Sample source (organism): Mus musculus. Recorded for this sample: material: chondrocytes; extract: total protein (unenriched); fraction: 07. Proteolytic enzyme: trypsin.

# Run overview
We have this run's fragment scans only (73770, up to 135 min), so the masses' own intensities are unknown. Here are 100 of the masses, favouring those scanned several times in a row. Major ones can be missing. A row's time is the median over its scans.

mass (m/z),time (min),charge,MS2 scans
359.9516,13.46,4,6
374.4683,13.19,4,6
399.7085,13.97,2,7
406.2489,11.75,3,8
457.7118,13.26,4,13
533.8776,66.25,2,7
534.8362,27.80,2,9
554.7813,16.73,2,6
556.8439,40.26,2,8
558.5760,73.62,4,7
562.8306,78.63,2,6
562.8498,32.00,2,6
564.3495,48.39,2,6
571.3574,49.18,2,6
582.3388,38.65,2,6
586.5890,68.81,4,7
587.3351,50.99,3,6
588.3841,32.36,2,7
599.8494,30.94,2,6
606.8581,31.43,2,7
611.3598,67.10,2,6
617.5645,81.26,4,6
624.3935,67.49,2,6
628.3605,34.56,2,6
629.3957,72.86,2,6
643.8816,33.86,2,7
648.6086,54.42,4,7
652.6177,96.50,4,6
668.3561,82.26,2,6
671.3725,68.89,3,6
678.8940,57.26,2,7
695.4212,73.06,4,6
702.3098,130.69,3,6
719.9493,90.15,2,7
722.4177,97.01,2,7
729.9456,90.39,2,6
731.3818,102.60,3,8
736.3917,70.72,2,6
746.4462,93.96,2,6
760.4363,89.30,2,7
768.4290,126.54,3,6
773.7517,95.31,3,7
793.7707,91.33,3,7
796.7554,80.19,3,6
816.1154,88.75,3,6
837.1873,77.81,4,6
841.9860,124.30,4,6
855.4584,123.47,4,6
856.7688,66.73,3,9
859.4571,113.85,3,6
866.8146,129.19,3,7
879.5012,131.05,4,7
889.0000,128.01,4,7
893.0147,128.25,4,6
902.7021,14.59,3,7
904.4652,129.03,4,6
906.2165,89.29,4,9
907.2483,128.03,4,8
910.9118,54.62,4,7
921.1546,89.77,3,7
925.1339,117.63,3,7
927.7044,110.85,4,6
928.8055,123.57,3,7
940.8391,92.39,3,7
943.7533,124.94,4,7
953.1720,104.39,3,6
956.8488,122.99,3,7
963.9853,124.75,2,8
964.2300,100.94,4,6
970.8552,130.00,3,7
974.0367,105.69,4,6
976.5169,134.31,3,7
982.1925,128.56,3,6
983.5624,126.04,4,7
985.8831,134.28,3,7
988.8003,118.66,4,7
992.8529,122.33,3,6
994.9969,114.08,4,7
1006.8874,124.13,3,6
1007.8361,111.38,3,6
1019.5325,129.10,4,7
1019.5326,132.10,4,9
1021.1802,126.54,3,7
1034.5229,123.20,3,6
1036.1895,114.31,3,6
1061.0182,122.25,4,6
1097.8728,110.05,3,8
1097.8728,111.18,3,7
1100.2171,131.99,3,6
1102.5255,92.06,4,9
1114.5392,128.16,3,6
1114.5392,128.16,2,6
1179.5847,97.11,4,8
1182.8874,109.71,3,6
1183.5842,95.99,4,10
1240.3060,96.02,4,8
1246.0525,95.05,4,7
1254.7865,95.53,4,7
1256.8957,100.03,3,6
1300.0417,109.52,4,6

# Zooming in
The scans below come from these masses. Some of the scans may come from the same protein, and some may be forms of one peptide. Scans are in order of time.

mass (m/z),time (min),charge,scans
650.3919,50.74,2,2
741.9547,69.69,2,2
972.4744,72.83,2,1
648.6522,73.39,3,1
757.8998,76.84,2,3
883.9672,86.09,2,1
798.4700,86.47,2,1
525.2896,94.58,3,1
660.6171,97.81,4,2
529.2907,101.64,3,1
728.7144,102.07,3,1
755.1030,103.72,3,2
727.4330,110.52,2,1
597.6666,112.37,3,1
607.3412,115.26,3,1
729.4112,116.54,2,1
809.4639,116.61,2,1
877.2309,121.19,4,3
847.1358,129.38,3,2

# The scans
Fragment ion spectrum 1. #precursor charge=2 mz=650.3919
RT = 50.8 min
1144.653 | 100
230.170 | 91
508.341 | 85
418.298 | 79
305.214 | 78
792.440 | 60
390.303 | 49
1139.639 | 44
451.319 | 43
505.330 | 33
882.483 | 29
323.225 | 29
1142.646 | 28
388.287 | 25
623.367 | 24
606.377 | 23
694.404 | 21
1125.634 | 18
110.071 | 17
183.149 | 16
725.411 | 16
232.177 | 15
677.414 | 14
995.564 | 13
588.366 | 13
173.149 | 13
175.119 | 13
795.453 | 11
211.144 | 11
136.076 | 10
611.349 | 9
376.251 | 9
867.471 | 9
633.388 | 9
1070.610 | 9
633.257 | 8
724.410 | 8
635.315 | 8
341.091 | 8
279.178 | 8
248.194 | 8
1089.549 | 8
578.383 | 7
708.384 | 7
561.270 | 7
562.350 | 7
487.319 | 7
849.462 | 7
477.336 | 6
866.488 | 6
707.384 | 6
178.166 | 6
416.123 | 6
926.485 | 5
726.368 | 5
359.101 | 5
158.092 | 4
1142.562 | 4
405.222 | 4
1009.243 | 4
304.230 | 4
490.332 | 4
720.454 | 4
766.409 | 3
Ion assignments:
305.214  whole tag
390.303  a1
418.298  b1
451.319  y1
477.336  a2
487.319  b2-H2O
490.332  y2-H2O
505.330  b2
508.341  y2
578.383  a3
588.366  b3-H2O
606.377  b3
623.367  y3
677.414  b4
694.404  y4
792.440  b5
795.453  y5
849.462  b6
882.483  y6
Proposed peptide: [TMTpro]-LSTADGK[TMTpro] (confidence 0.99)

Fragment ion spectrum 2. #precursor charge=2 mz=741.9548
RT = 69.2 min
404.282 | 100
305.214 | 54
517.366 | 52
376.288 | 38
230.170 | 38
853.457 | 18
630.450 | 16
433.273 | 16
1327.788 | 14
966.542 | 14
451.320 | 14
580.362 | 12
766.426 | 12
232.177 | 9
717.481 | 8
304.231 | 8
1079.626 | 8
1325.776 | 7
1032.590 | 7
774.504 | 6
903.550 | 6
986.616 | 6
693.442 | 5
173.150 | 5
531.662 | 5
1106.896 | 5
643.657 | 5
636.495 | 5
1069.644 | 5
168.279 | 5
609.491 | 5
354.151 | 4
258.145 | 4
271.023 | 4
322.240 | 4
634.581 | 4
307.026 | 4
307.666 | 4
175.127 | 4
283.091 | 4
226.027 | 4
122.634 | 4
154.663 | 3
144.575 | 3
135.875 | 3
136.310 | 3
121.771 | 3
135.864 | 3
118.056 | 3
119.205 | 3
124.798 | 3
Ion assignments:
258.145  internal ISG
305.214  whole tag
376.288  a1
404.282  b1
451.320  y1
517.366  b2
580.362  y2
630.450  b3
717.481  b4
766.426  y4
774.504  b5
853.457  y5
903.550  b6
966.542  y6
1032.590  b7
1079.626  y7
Proposed peptide: [TMTpro]-VIISGEEK[TMTpro] (confidence 0.99)

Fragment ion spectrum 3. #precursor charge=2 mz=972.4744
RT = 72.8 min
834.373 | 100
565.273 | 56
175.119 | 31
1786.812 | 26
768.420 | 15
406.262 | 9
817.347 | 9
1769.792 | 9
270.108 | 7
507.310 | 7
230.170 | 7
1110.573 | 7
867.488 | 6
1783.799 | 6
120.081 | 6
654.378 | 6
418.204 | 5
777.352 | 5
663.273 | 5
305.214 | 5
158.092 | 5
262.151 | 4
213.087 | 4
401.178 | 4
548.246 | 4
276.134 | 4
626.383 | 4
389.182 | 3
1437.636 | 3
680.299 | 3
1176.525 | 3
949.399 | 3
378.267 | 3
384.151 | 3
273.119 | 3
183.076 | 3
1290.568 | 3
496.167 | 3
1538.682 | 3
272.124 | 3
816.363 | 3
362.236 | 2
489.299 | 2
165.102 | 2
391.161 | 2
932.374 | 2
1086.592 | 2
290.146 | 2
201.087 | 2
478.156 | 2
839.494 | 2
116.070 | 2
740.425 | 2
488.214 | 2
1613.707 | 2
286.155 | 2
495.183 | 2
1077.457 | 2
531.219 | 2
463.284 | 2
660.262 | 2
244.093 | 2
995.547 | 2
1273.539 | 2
Ion assignments:
120.081  imm(F)
158.092  y1-NH3
175.119  y1
213.087  internal PD
244.093  internal QD
270.108  internal DGP
273.119  y2-NH3
276.134  internal FQ
290.146  y2
305.214  whole tag
378.267  a1
391.161  internal DFQ
401.178  y3-NH3
406.262  b1
418.204  y3
488.214  internal PDFQ
489.299  b2-H2O
507.310  b2
548.246  y4-NH3
565.273  y4
626.383  a3
654.378  b3
663.273  y5-NH3
680.299  y5
740.425  a4
768.420  b4
777.352  y6
816.363  y7-H2O
817.347  y7-NH3
834.373  y7
839.494  a5
867.488  b5
932.374  y8-NH3
949.399  y8
995.547  b6
1077.457  y9
1110.573  b7
1176.525  y10
1273.539  y11-NH3
1290.568  y11
1437.636  y12
1538.682  y13
Proposed peptide: [TMTpro]-TTFNVQDGPDFQDR (confidence 0.99)

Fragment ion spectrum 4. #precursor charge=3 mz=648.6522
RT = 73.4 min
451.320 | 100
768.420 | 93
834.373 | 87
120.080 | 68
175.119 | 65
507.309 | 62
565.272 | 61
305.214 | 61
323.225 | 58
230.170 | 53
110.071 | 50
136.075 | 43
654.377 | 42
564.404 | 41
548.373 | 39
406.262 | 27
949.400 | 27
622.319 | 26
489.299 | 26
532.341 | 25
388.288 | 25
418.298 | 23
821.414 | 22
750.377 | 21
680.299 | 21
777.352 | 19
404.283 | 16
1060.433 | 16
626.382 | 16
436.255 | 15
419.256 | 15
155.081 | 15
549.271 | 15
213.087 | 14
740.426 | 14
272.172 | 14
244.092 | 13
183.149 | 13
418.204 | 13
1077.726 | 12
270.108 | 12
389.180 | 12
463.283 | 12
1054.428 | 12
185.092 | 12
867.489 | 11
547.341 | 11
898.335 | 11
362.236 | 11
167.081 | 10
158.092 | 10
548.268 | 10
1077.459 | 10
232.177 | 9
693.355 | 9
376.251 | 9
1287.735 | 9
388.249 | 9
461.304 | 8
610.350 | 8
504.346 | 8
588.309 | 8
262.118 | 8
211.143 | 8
Same neutral mass as scan 3, in a different charge state. Recurring here: scan 3's y1, y3, y4, y5, y6, y7, y8 and y9.
Ion assignments:
120.080  imm(F)
155.081  internal GP
158.092  y1-NH3
175.119  y1
185.092  internal PD-CO
213.087  internal PD
244.092  internal QD
262.118  internal FN
270.108  internal DGP
305.214  whole tag
389.180  y6²⁺
406.262  b1
418.204  y3
489.299  b2-H2O
507.309  b2
565.272  y4
626.382  a3
654.377  b3
680.299  y5
740.426  a4
768.420  b4
777.352  y6
834.373  y7
867.489  b5
949.400  y8
1060.433  y9-NH3
1077.459  y9
Proposed peptide: [TMTpro]-TTFNVQDGPDFQDR (confidence 0.99)

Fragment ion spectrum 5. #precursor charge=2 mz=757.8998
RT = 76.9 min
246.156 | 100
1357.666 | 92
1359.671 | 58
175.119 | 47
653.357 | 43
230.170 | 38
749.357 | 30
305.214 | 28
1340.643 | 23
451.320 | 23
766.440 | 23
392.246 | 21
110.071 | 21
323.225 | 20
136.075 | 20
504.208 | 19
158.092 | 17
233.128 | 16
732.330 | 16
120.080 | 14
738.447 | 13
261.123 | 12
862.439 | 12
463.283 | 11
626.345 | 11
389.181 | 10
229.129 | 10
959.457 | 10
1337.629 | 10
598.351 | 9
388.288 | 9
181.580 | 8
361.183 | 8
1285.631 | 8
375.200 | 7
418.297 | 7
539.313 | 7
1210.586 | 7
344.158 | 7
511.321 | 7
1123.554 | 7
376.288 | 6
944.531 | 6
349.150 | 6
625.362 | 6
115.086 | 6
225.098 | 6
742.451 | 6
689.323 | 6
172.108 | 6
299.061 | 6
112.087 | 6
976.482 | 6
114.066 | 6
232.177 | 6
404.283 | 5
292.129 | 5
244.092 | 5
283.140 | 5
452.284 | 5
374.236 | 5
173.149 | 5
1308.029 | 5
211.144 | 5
Ion assignments:
112.087  imm(R-NH3)
120.080  imm(F)
136.075  imm(Y)
158.092  y1-NH3
175.119  y1
211.144  internal LP
229.129  y2-NH3
233.128  internal PY-CO
244.092  internal QD
246.156  y2
261.123  internal PY
292.129  internal YQ
305.214  whole tag
344.158  y3-NH3
361.183  y3
375.200  internal FNL
389.181  internal PYQ
392.246  b1
504.208  internal PYQD
511.321  a2
539.313  b2
625.362  a3
653.357  b3
732.330  y6-NH3
738.447  a4
749.357  y6
766.440  b4
862.439  y7
959.457  y8-NH3
976.482  y8
1123.554  y9
Proposed peptide: [TMTpro]-SFNLPYQDAR (confidence 0.99)

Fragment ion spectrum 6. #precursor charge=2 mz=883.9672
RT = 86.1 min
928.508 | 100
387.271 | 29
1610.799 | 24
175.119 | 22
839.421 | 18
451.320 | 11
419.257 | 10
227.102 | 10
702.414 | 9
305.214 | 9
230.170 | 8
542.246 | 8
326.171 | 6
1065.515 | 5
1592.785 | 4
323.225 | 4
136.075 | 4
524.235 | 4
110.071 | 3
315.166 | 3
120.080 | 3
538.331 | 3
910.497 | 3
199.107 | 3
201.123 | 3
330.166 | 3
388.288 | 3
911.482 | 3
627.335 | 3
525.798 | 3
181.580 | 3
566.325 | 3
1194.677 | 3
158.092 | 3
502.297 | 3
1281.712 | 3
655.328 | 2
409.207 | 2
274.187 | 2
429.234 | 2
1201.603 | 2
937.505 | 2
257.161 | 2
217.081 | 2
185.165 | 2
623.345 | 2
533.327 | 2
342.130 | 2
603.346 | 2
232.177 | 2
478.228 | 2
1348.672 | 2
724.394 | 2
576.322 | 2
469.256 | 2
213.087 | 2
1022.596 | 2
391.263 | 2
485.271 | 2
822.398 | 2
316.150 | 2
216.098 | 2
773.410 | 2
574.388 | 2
Ion assignments:
120.080  imm(F)
158.092  y1-NH3
175.119  y1
199.107  internal PE-CO
201.123  internal VT
213.087  internal DP
217.081  internal TD
227.102  internal PE
257.161  y2-NH3
274.187  y2
305.214  whole tag
316.150  internal VTD
326.171  internal PEV
330.166  internal EVT
342.130  internal DPE
387.271  y3
391.263  a1
419.257  b1
429.234  internal VTDL
485.271  y4-NH3
502.297  y4
538.331  a2
542.246  internal PEVTD
566.325  b2
603.346  y5
623.345  b3
655.328  internal PEVTDL
702.414  y6
724.394  b4
822.398  b5-NH3
839.421  b5
910.497  y8-H2O
911.482  y8-NH3
928.508  y8
1065.515  b7
1201.603  y11
1348.672  y12
Proposed peptide: [TMTpro]-NFGTDPEVTDLVR (confidence 0.99)

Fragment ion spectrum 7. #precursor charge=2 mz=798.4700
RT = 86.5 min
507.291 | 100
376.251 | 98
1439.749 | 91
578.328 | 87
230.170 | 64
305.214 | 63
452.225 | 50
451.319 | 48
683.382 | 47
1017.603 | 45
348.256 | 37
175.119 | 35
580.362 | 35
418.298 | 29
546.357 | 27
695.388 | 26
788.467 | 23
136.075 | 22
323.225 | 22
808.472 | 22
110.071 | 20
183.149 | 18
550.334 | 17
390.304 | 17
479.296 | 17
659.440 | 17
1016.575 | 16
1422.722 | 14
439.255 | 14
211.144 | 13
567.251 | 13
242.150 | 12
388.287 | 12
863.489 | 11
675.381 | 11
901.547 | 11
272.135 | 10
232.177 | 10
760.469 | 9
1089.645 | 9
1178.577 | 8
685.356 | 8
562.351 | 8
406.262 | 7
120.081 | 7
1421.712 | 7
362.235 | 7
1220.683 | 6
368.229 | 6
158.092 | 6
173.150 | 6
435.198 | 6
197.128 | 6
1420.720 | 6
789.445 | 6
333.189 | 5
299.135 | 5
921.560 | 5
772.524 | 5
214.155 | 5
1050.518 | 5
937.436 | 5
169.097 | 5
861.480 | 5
Ion assignments:
169.097  internal AP
183.149  internal PI-CO
211.144  internal PI
305.214  whole tag
348.256  a1
376.251  b1
439.255  internal PILD
451.319  y1
479.296  a2
507.291  b2
550.334  a3
562.351  y2-H2O
578.328  b3
580.362  y2
675.381  b4
695.388  y3
760.469  a5
788.467  b5
808.472  y4
901.547  b6
921.560  y5
1016.575  b7
1089.645  y7
1220.683  y8
Proposed peptide: [TMTpro]-AMAPILDEK[TMTpro] (confidence 0.99)

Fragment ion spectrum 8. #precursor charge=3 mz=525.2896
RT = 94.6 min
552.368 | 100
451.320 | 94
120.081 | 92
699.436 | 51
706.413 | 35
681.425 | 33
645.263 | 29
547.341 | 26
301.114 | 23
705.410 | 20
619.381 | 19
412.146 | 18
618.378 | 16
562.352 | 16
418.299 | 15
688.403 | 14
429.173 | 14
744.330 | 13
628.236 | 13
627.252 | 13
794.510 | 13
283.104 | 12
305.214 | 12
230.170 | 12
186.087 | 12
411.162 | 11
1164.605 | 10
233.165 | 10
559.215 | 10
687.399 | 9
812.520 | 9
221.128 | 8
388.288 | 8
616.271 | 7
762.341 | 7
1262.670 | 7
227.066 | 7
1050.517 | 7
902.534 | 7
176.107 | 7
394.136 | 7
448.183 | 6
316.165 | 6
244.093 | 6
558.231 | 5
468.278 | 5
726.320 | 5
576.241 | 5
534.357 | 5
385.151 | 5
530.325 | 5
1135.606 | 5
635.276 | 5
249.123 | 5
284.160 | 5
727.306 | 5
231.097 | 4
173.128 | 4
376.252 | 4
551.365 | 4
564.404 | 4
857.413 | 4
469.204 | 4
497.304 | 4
Ion assignments: no assignments
Proposed peptide: no confident match

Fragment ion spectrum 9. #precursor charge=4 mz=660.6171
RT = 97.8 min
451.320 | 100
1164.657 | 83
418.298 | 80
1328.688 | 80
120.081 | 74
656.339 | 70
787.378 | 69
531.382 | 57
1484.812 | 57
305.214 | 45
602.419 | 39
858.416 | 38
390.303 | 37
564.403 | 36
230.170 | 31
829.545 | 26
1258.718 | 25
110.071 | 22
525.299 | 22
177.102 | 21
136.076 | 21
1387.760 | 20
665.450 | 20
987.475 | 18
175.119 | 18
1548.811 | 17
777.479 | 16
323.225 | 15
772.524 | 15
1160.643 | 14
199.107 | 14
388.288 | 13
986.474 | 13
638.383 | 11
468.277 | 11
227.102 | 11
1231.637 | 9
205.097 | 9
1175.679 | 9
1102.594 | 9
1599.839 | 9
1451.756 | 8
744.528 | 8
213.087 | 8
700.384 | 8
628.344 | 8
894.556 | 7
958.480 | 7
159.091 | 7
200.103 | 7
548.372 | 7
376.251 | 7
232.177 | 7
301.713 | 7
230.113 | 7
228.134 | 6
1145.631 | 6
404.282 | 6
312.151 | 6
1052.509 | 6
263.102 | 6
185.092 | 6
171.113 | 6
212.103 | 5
Ion assignments:
120.081  imm(F)
228.134  internal GLG
305.214  whole tag
390.303  a1
418.298  b1
451.320  y1
531.382  b2
602.419  b3
744.528  a5
772.524  b5
777.479  y4
829.545  b6
1175.679  y7
1258.718  y8-CH4SO
1387.760  y9-CH4SO
1451.756  y9
1484.812  y10-CH4SO
1548.811  y10
1599.839  y11-CH4SO
Proposed peptide: [TMTpro]-ILAGLGFDPEM[Oxidation]QNRPTQK[TMTpro] (confidence 0.99)

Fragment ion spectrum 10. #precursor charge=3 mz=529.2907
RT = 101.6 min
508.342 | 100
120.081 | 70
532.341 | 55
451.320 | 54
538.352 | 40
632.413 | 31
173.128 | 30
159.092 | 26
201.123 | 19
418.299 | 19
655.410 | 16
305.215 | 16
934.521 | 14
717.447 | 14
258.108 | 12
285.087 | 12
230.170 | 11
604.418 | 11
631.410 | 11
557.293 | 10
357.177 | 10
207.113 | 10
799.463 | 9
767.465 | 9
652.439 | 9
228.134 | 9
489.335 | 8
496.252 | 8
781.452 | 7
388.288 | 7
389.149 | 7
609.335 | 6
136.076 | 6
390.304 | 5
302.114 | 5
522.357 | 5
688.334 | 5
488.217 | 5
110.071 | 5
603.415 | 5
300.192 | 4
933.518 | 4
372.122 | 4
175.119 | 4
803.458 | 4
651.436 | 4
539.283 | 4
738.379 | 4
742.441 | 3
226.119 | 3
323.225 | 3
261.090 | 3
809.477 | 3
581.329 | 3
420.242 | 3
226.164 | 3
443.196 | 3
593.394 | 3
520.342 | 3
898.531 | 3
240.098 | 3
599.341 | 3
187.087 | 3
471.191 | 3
Ion assignments:
136.076  imm(Y)
175.119  y1
305.215  whole tag
390.304  a1
418.299  b1
489.335  b2
496.252  y4
609.335  y5
717.447  b4
738.379  y6
Proposed peptide: [TMTpro]-LALDMEISAYR (confidence 0.90)

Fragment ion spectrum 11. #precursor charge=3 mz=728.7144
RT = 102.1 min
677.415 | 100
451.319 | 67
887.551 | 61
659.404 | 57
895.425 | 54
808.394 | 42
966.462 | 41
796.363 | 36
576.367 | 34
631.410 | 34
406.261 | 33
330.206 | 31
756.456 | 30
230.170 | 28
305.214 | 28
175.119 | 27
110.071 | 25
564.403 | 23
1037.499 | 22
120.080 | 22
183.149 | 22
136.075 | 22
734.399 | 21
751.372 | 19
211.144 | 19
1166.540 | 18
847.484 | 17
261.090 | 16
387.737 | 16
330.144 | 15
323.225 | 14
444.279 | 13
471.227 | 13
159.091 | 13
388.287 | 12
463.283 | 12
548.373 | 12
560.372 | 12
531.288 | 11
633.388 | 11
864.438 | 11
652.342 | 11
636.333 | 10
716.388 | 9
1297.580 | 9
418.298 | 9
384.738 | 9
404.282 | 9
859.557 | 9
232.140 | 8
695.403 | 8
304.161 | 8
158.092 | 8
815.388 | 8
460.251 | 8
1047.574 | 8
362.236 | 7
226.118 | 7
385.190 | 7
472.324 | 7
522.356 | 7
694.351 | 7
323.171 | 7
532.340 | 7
Ion assignments:
136.075  imm(Y)
158.092  y1-NH3
175.119  y1
183.149  internal PL-CO
211.144  internal PL
232.140  y2
261.090  internal ME
305.214  whole tag
406.261  b1
460.251  y4
463.283  b2
471.227  internal PLME
531.288  y5
548.373  a3
576.367  b3
659.404  b4-H2O
677.415  b4
694.351  y6
751.372  y7
756.456  b5-H2O
808.394  y8
859.557  a6
887.551  b6
895.425  y9
966.462  y10
1037.499  y11
1166.540  y12
1297.580  y13
Proposed peptide: [TMTpro]-TGLTPLMEAASGGYAEVGR (confidence 0.99)

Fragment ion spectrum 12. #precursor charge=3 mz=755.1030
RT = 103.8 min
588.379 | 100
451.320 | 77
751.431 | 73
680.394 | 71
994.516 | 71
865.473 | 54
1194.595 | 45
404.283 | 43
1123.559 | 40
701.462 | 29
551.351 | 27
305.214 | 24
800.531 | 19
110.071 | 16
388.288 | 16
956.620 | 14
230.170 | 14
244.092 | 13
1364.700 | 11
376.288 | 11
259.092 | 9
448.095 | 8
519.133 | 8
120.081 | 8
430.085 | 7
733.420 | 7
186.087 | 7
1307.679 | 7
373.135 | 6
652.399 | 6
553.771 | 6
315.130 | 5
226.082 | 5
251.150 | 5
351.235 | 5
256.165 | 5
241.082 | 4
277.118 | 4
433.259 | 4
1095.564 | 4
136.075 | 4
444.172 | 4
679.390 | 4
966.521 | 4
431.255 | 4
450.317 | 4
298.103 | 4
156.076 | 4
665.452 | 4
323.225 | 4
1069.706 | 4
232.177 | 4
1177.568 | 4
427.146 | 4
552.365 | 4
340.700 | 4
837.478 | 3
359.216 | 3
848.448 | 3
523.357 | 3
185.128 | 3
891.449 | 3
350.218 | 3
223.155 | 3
Ion assignments:
110.071  imm(H)
120.081  imm(F)
185.128  internal AL
186.087  internal AN
223.155  internal LH-CO
226.082  internal NE-H2O
241.082  internal EE-H2O
244.092  internal NE
251.150  internal LH
256.165  internal GVV
259.092  internal EE
277.118  internal FE
305.214  whole tag
315.130  internal EAN
350.218  internal VLH
351.235  y3²⁺
373.135  internal NEE
376.288  a1
404.283  b1
444.172  internal EANE
451.320  y1
523.357  a2
551.351  b2
588.379  y2
652.399  a3
680.394  b3
701.462  y3
733.420  b4-H2O
751.431  b4
800.531  y4
837.478  a5
848.448  b5-NH3
865.473  b5
956.620  y6
966.521  a6
994.516  b6
1069.706  y7
1095.564  a7
1123.559  b7
1177.568  b8-NH3
1194.595  b8
1307.679  b9
1364.700  b10
Proposed peptide: [TMTpro]-VFEANEEALGVVLHK[TMTpro] (confidence 0.99)

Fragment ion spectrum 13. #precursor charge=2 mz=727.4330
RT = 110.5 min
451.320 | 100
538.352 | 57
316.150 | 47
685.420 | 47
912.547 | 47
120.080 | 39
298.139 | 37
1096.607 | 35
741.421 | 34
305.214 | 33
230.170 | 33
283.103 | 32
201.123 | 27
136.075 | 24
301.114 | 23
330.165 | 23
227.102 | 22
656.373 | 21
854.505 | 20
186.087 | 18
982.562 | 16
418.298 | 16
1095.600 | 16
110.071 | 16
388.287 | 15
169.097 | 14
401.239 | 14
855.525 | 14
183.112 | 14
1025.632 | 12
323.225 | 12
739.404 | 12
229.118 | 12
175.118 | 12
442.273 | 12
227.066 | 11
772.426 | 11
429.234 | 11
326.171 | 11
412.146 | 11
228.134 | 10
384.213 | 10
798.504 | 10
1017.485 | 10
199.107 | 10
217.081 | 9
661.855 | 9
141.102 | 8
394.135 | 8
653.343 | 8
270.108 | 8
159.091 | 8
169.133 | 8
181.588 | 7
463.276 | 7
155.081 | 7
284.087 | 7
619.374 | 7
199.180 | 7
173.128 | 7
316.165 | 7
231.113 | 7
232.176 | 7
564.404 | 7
Ion assignments:
120.080  imm(F)
173.128  a2
183.112  b2-H2O
201.123  b2
217.081  internal TD
228.134  internal LGG
229.118  internal DL
298.139  b3-H2O
305.214  whole tag
316.150  b3
330.165  internal TDL
401.239  a4
429.234  b4
451.320  y1
538.352  y2
685.420  y3
798.504  y4
855.525  y5
912.547  y6
1025.632  y7
Proposed peptide: VTDLLGGLFSK[TMTpro] (confidence 0.99)

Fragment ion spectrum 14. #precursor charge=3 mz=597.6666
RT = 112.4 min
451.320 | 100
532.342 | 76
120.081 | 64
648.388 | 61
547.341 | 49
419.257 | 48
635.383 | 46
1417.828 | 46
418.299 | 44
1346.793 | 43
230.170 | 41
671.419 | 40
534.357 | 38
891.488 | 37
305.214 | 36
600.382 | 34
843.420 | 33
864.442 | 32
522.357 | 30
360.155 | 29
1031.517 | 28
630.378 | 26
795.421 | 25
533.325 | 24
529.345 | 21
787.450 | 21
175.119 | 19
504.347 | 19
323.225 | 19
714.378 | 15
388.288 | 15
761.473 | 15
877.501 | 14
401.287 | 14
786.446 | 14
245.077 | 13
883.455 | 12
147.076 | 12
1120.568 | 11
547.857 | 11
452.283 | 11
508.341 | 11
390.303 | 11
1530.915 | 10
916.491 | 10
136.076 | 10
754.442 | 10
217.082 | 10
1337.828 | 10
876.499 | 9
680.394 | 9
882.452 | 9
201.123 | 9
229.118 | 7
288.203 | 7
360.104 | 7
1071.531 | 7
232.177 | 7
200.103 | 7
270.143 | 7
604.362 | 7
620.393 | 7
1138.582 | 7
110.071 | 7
Ion assignments:
175.119  y1
288.203  y2
305.214  whole tag
360.104  internal DED
390.303  a1
401.287  y3
418.299  b1
529.345  y4
547.341  b2
600.382  y5
620.393  a3
630.378  b3-H2O
648.388  b3
671.419  y6
761.473  b4
786.446  y7
876.499  b5
1120.568  b7
Proposed peptide: [TMTpro]-LETLDEDAAQLLR (confidence 0.99)

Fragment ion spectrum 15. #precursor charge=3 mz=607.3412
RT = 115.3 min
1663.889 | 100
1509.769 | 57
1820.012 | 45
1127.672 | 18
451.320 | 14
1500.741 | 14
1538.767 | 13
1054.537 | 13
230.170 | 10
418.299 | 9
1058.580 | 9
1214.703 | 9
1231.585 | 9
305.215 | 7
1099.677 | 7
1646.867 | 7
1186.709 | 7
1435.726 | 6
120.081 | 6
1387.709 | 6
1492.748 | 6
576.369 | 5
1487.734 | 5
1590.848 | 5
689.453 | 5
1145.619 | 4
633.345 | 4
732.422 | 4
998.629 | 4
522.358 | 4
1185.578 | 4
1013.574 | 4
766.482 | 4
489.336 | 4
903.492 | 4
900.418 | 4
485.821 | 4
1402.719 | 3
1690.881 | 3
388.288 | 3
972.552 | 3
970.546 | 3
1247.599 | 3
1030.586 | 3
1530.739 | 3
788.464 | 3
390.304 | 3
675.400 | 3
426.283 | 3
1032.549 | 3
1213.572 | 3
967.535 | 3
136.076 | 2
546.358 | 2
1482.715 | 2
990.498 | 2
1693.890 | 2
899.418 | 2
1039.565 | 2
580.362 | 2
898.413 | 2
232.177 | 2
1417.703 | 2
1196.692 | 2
Ion assignments:
305.215  whole tag
390.304  a1
418.299  b1
451.320  y1
522.358  y2
546.358  b2
675.400  b3
766.482  y4
903.492  y5
1054.537  b6
1145.619  y7
1185.578  b7
1402.719  y9
1820.012  p
Proposed peptide: [TMTpro]-IQELEDMLAK[TMTpro] + a sodium ion in place of a proton (+21.982 Da) (site open) (confidence 0.40)

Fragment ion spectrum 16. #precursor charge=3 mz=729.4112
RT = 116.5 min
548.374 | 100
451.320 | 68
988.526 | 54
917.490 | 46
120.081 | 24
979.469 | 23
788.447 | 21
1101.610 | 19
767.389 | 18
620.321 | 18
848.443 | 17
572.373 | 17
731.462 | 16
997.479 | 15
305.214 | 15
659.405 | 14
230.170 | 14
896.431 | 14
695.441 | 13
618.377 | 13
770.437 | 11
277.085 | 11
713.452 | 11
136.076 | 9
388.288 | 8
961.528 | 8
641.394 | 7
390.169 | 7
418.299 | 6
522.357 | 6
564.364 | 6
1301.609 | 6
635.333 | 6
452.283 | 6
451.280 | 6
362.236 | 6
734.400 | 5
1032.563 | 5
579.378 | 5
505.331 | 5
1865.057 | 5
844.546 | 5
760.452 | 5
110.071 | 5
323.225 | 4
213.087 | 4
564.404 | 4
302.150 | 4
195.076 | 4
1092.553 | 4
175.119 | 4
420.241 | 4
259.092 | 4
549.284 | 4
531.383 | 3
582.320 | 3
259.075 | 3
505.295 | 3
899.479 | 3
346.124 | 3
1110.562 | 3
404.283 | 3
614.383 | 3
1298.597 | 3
Ion assignments:
120.081  imm(F)
259.075  internal M[Oxidation]E-H2O
259.092  internal EE
277.085  internal M[Oxidation]E
305.214  whole tag
346.124  internal SEE
362.236  b1
390.169  internal LM[Oxidation]E
451.320  y1
548.374  y2
572.373  b3
641.394  b4-H2O
659.405  b4
695.441  y3
760.452  a5
770.437  b5-H2O
788.447  b5
899.479  b6-H2O
917.490  b6
988.526  b7
1101.610  b8
Proposed peptide: [TMTpro]-GPLSEEALM[Oxidation]ELFPK[TMTpro] via the M+1 peak (confidence 0.99)

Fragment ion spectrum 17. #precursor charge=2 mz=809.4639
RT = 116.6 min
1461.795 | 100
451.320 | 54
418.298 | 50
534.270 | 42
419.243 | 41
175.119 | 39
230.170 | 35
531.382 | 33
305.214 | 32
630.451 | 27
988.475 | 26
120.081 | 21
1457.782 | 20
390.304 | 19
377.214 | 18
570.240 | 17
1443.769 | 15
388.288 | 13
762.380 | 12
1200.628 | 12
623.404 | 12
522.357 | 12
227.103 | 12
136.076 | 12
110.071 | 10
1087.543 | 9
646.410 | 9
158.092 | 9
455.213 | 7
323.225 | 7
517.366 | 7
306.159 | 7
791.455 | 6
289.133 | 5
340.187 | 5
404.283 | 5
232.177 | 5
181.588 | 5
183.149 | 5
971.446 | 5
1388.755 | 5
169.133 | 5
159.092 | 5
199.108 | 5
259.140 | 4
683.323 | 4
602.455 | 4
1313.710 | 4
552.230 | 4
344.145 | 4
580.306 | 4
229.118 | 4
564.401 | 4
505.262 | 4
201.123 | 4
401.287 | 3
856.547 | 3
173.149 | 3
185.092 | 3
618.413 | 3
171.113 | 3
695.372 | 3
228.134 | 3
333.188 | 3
Ion assignments:
158.092  y1-NH3
175.119  y1
289.133  y2-NH3
305.214  whole tag
306.159  y2
340.187  internal PEI
344.145  internal IDD
390.304  a1
418.298  b1
419.243  y3
455.213  internal PEID
531.382  b2
534.270  y4
570.240  internal PEIDD
602.455  a3
630.451  b3
683.323  internal PEIDDI
762.380  y6
856.547  b5
971.446  y8-NH3
988.475  y8
1087.543  y9
1200.628  y10
Proposed peptide: [TMTpro]-LLVPEIDDIMR (confidence 0.99)

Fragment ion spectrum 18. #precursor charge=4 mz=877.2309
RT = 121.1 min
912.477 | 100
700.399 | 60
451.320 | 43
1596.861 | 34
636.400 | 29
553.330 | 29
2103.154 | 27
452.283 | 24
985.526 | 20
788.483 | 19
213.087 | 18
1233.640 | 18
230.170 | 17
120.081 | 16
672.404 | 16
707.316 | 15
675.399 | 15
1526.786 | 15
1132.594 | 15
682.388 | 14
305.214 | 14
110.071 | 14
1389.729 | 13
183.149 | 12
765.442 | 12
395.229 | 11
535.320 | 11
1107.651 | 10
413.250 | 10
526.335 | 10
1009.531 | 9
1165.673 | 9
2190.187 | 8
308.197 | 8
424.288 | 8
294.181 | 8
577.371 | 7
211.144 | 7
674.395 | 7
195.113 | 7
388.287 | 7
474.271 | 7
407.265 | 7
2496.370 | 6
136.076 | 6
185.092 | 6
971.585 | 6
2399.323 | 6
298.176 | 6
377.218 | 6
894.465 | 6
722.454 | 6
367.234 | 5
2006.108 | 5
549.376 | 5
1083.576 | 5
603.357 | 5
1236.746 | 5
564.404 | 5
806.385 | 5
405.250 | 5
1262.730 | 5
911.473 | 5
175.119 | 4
Ion assignments:
110.071  imm(H)
120.081  imm(F)
136.076  imm(Y)
183.149  internal PL-CO
185.092  internal SP
195.113  internal PP
211.144  internal PL
213.087  internal PD
294.181  internal PPV
298.176  internal PLS
305.214  whole tag
308.197  internal PPL
367.234  internal PVLG
395.229  internal PPLS
405.250  internal PPPL
407.265  internal PPVL
424.288  a1
451.320  y1
452.283  b1
535.320  b2-H2O
553.330  b2
577.371  internal PPVLGL
636.400  y3
672.404  a3
682.388  b3-H2O
700.399  b3
765.442  y4
894.465  b5-H2O
911.473  y5-NH3
912.477  b5
985.526  y6
1009.531  b6
1132.594  y7
1233.640  y8
1389.729  y10
1526.786  y11
2006.108  y16
2103.154  y17
2190.187  y18
Proposed peptide: [TMTpro]-FTFPDPPPLSPPVLGLHGVTFGYEGQK[TMTpro] (confidence 0.99)

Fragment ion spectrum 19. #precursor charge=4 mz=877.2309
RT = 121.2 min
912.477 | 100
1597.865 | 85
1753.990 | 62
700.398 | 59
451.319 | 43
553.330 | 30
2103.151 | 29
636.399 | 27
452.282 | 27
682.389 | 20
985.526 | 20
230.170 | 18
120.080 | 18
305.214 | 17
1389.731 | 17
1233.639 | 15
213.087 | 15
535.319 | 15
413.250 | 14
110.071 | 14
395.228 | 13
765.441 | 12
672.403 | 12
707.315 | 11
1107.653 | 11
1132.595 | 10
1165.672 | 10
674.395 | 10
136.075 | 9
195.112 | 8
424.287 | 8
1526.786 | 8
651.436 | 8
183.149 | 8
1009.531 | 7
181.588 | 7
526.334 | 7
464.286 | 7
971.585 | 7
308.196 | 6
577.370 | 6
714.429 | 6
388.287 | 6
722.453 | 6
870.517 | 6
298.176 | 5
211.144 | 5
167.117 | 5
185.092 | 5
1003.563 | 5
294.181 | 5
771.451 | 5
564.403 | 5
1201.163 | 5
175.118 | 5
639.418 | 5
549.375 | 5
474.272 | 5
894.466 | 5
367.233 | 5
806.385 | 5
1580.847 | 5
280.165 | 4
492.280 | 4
Same precursor as scan 18 and at about the same time. Recurring here: scan 18's y3, y4, y6, y7, y8, y10, y11 and y17.
Ion assignments:
110.071  imm(H)
120.080  imm(F)
136.075  imm(Y)
167.117  internal PP-CO
183.149  internal PL-CO
185.092  internal SP
195.112  internal PP
211.144  internal PL
213.087  internal PD
280.165  internal PLS-H2O
294.181  internal PPV
298.176  internal PLS
305.214  whole tag
308.196  internal PPL
367.233  internal PVLG
395.228  internal PPLS
424.287  a1
451.319  y1
452.282  b1
464.286  internal PPVLG
492.280  internal PPPLS
535.319  b2-H2O
553.330  b2
577.370  internal PPVLGL
636.399  y3
672.403  a3
682.389  b3-H2O
700.398  b3
765.441  y4
894.466  b5-H2O
912.477  b5
985.526  y6
1003.563  y16²⁺
1009.531  b6
1132.595  y7
1233.639  y8
1389.731  y10
1526.786  y11
1597.865  b12
2103.151  y17
Proposed peptide: [TMTpro]-FTFPDPPPLSPPVLGLHGVTFGYEGQK[TMTpro] (confidence 0.99)

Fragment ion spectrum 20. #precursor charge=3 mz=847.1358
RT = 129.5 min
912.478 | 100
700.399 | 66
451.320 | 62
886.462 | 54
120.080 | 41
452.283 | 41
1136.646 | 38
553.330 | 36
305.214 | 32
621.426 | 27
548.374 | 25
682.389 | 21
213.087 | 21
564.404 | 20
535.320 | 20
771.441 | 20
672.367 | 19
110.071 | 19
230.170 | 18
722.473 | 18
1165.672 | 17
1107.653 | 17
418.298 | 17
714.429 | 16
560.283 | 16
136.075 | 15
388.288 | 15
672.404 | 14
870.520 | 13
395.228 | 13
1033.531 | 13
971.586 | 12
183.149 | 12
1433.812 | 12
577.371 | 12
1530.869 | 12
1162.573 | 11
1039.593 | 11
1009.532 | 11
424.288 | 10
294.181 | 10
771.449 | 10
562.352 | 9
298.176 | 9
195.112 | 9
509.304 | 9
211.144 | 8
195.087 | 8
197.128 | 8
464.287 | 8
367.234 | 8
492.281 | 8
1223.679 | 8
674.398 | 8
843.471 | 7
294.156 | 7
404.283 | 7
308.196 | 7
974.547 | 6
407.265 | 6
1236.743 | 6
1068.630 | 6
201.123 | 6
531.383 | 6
Compared with scan 18, the neutral mass is about 966.51 Da lighter. Shared peaks include that scan's b1, b2, b3, b5 and b6. Shifted by that mass: that scan's y11 to 560.283 (y5 here), y16 to 1039.593 (y10 here), y17 to 1136.646 (y11 here), y18 to 1223.679 (y12 here).
Ion assignments:
110.071  imm(H)
120.080  imm(F)
183.149  internal PL-CO
195.087  internal HG
195.112  internal PP
197.128  internal PV
201.123  internal LS
211.144  internal PL
213.087  internal PD
294.156  internal HGV
294.181  internal PPV
298.176  internal PLS
305.214  whole tag
308.196  internal PPL
367.234  internal PVLG
395.228  internal PPLS
407.265  internal PPVL
424.288  a1
452.283  b1
464.287  internal PPVLG
492.281  internal PPPLS
535.320  b2-H2O
553.330  b2
560.283  y5
577.371  internal PPVLGL
672.404  a3
682.389  b3-H2O
700.399  b3
843.471  y8
912.478  b5
1009.532  b6
1039.593  y10
1136.646  y11
1223.679  y12
1433.812  y14
1530.869  y15
Proposed peptide: [TMTpro]-FTFPDPPPLSPPVLGLHGVTF (confidence 0.99)

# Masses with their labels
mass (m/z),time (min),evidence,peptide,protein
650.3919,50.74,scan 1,[TMTpro]-LSTADGK[TMTpro],Ankrd17
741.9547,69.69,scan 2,[TMTpro]-VIISGEEK[TMTpro],Ampd2
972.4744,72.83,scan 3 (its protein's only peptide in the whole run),[TMTpro]-TTFNVQDGPDFQDR,Txn2 (rests on one peptide)
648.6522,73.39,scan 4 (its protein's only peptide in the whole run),[TMTpro]-TTFNVQDGPDFQDR,Txn2 (rests on one peptide)
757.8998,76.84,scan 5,[TMTpro]-SFNLPYQDAR,Abcf1
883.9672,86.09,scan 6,[TMTpro]-NFGTDPEVTDLVR,Cpd
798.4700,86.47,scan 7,[TMTpro]-AMAPILDEK[TMTpro],Utp20
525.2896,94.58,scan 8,unknown,-
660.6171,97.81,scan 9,[TMTpro]-ILAGLGFDPEM[Oxidation]QNRPTQK[TMTpro],Abcf1
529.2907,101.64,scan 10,[TMTpro]-LALDMEISAYR,Lmnb1 (or a close relative)
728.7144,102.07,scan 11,[TMTpro]-TGLTPLMEAASGGYAEVGR,Ankrd17
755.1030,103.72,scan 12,[TMTpro]-VFEANEEALGVVLHK[TMTpro],Timm44
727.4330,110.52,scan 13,VTDLLGGLFSK[TMTpro],Timm44
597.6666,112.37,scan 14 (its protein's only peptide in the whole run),[TMTpro]-LETLDEDAAQLLR,Chst12 (rests on one peptide)
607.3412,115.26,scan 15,[TMTpro]-IQELEDMLAK[TMTpro] with a sodium ion in place of a proton (+21.982 Da) (unlocalised) (only a guess),"Lmnb1, if the peptide is right"
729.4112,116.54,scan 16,[TMTpro]-GPLSEEALM[Oxidation]ELFPK[TMTpro] via the M+1 peak,Utp20
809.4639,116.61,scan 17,[TMTpro]-LLVPEIDDIMR,Utp20
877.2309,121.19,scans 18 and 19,[TMTpro]-FTFPDPPPLSPPVLGLHGVTFGYEGQK[TMTpro],Abcf1
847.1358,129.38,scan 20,[TMTpro]-FTFPDPPPLSPPVLGLHGVTF,Abcf1

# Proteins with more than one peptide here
- Scans 1 and 11: 2 peptides of Ankyrin repeat domain-containing protein 17 (Ankrd17, Q99NH0). These scans cover residues 183-189 and 1280-1298 of its 2603 residues.
- Scans 5, 9, 18, 19 and 20: 4 peptides of ATP-binding cassette sub-family F member 1 (Abcf1, Q6P542). These scans cover residues 426-443, 604-630 and 706-715 of its 837 residues.
- Scans 7, 16 and 17: 3 peptides of Small subunit processome component 20 homolog (Utp20, Q5XG71). These scans cover residues 620-633, 1616-1624 and 2236-2246 of its 2788 residues.
- Scans 12 and 13: 2 peptides of Mitochondrial import inner membrane translocase subunit TIM44 (Timm44, O35857). These scans cover residues 223-237 and 283-293 of its 452 residues.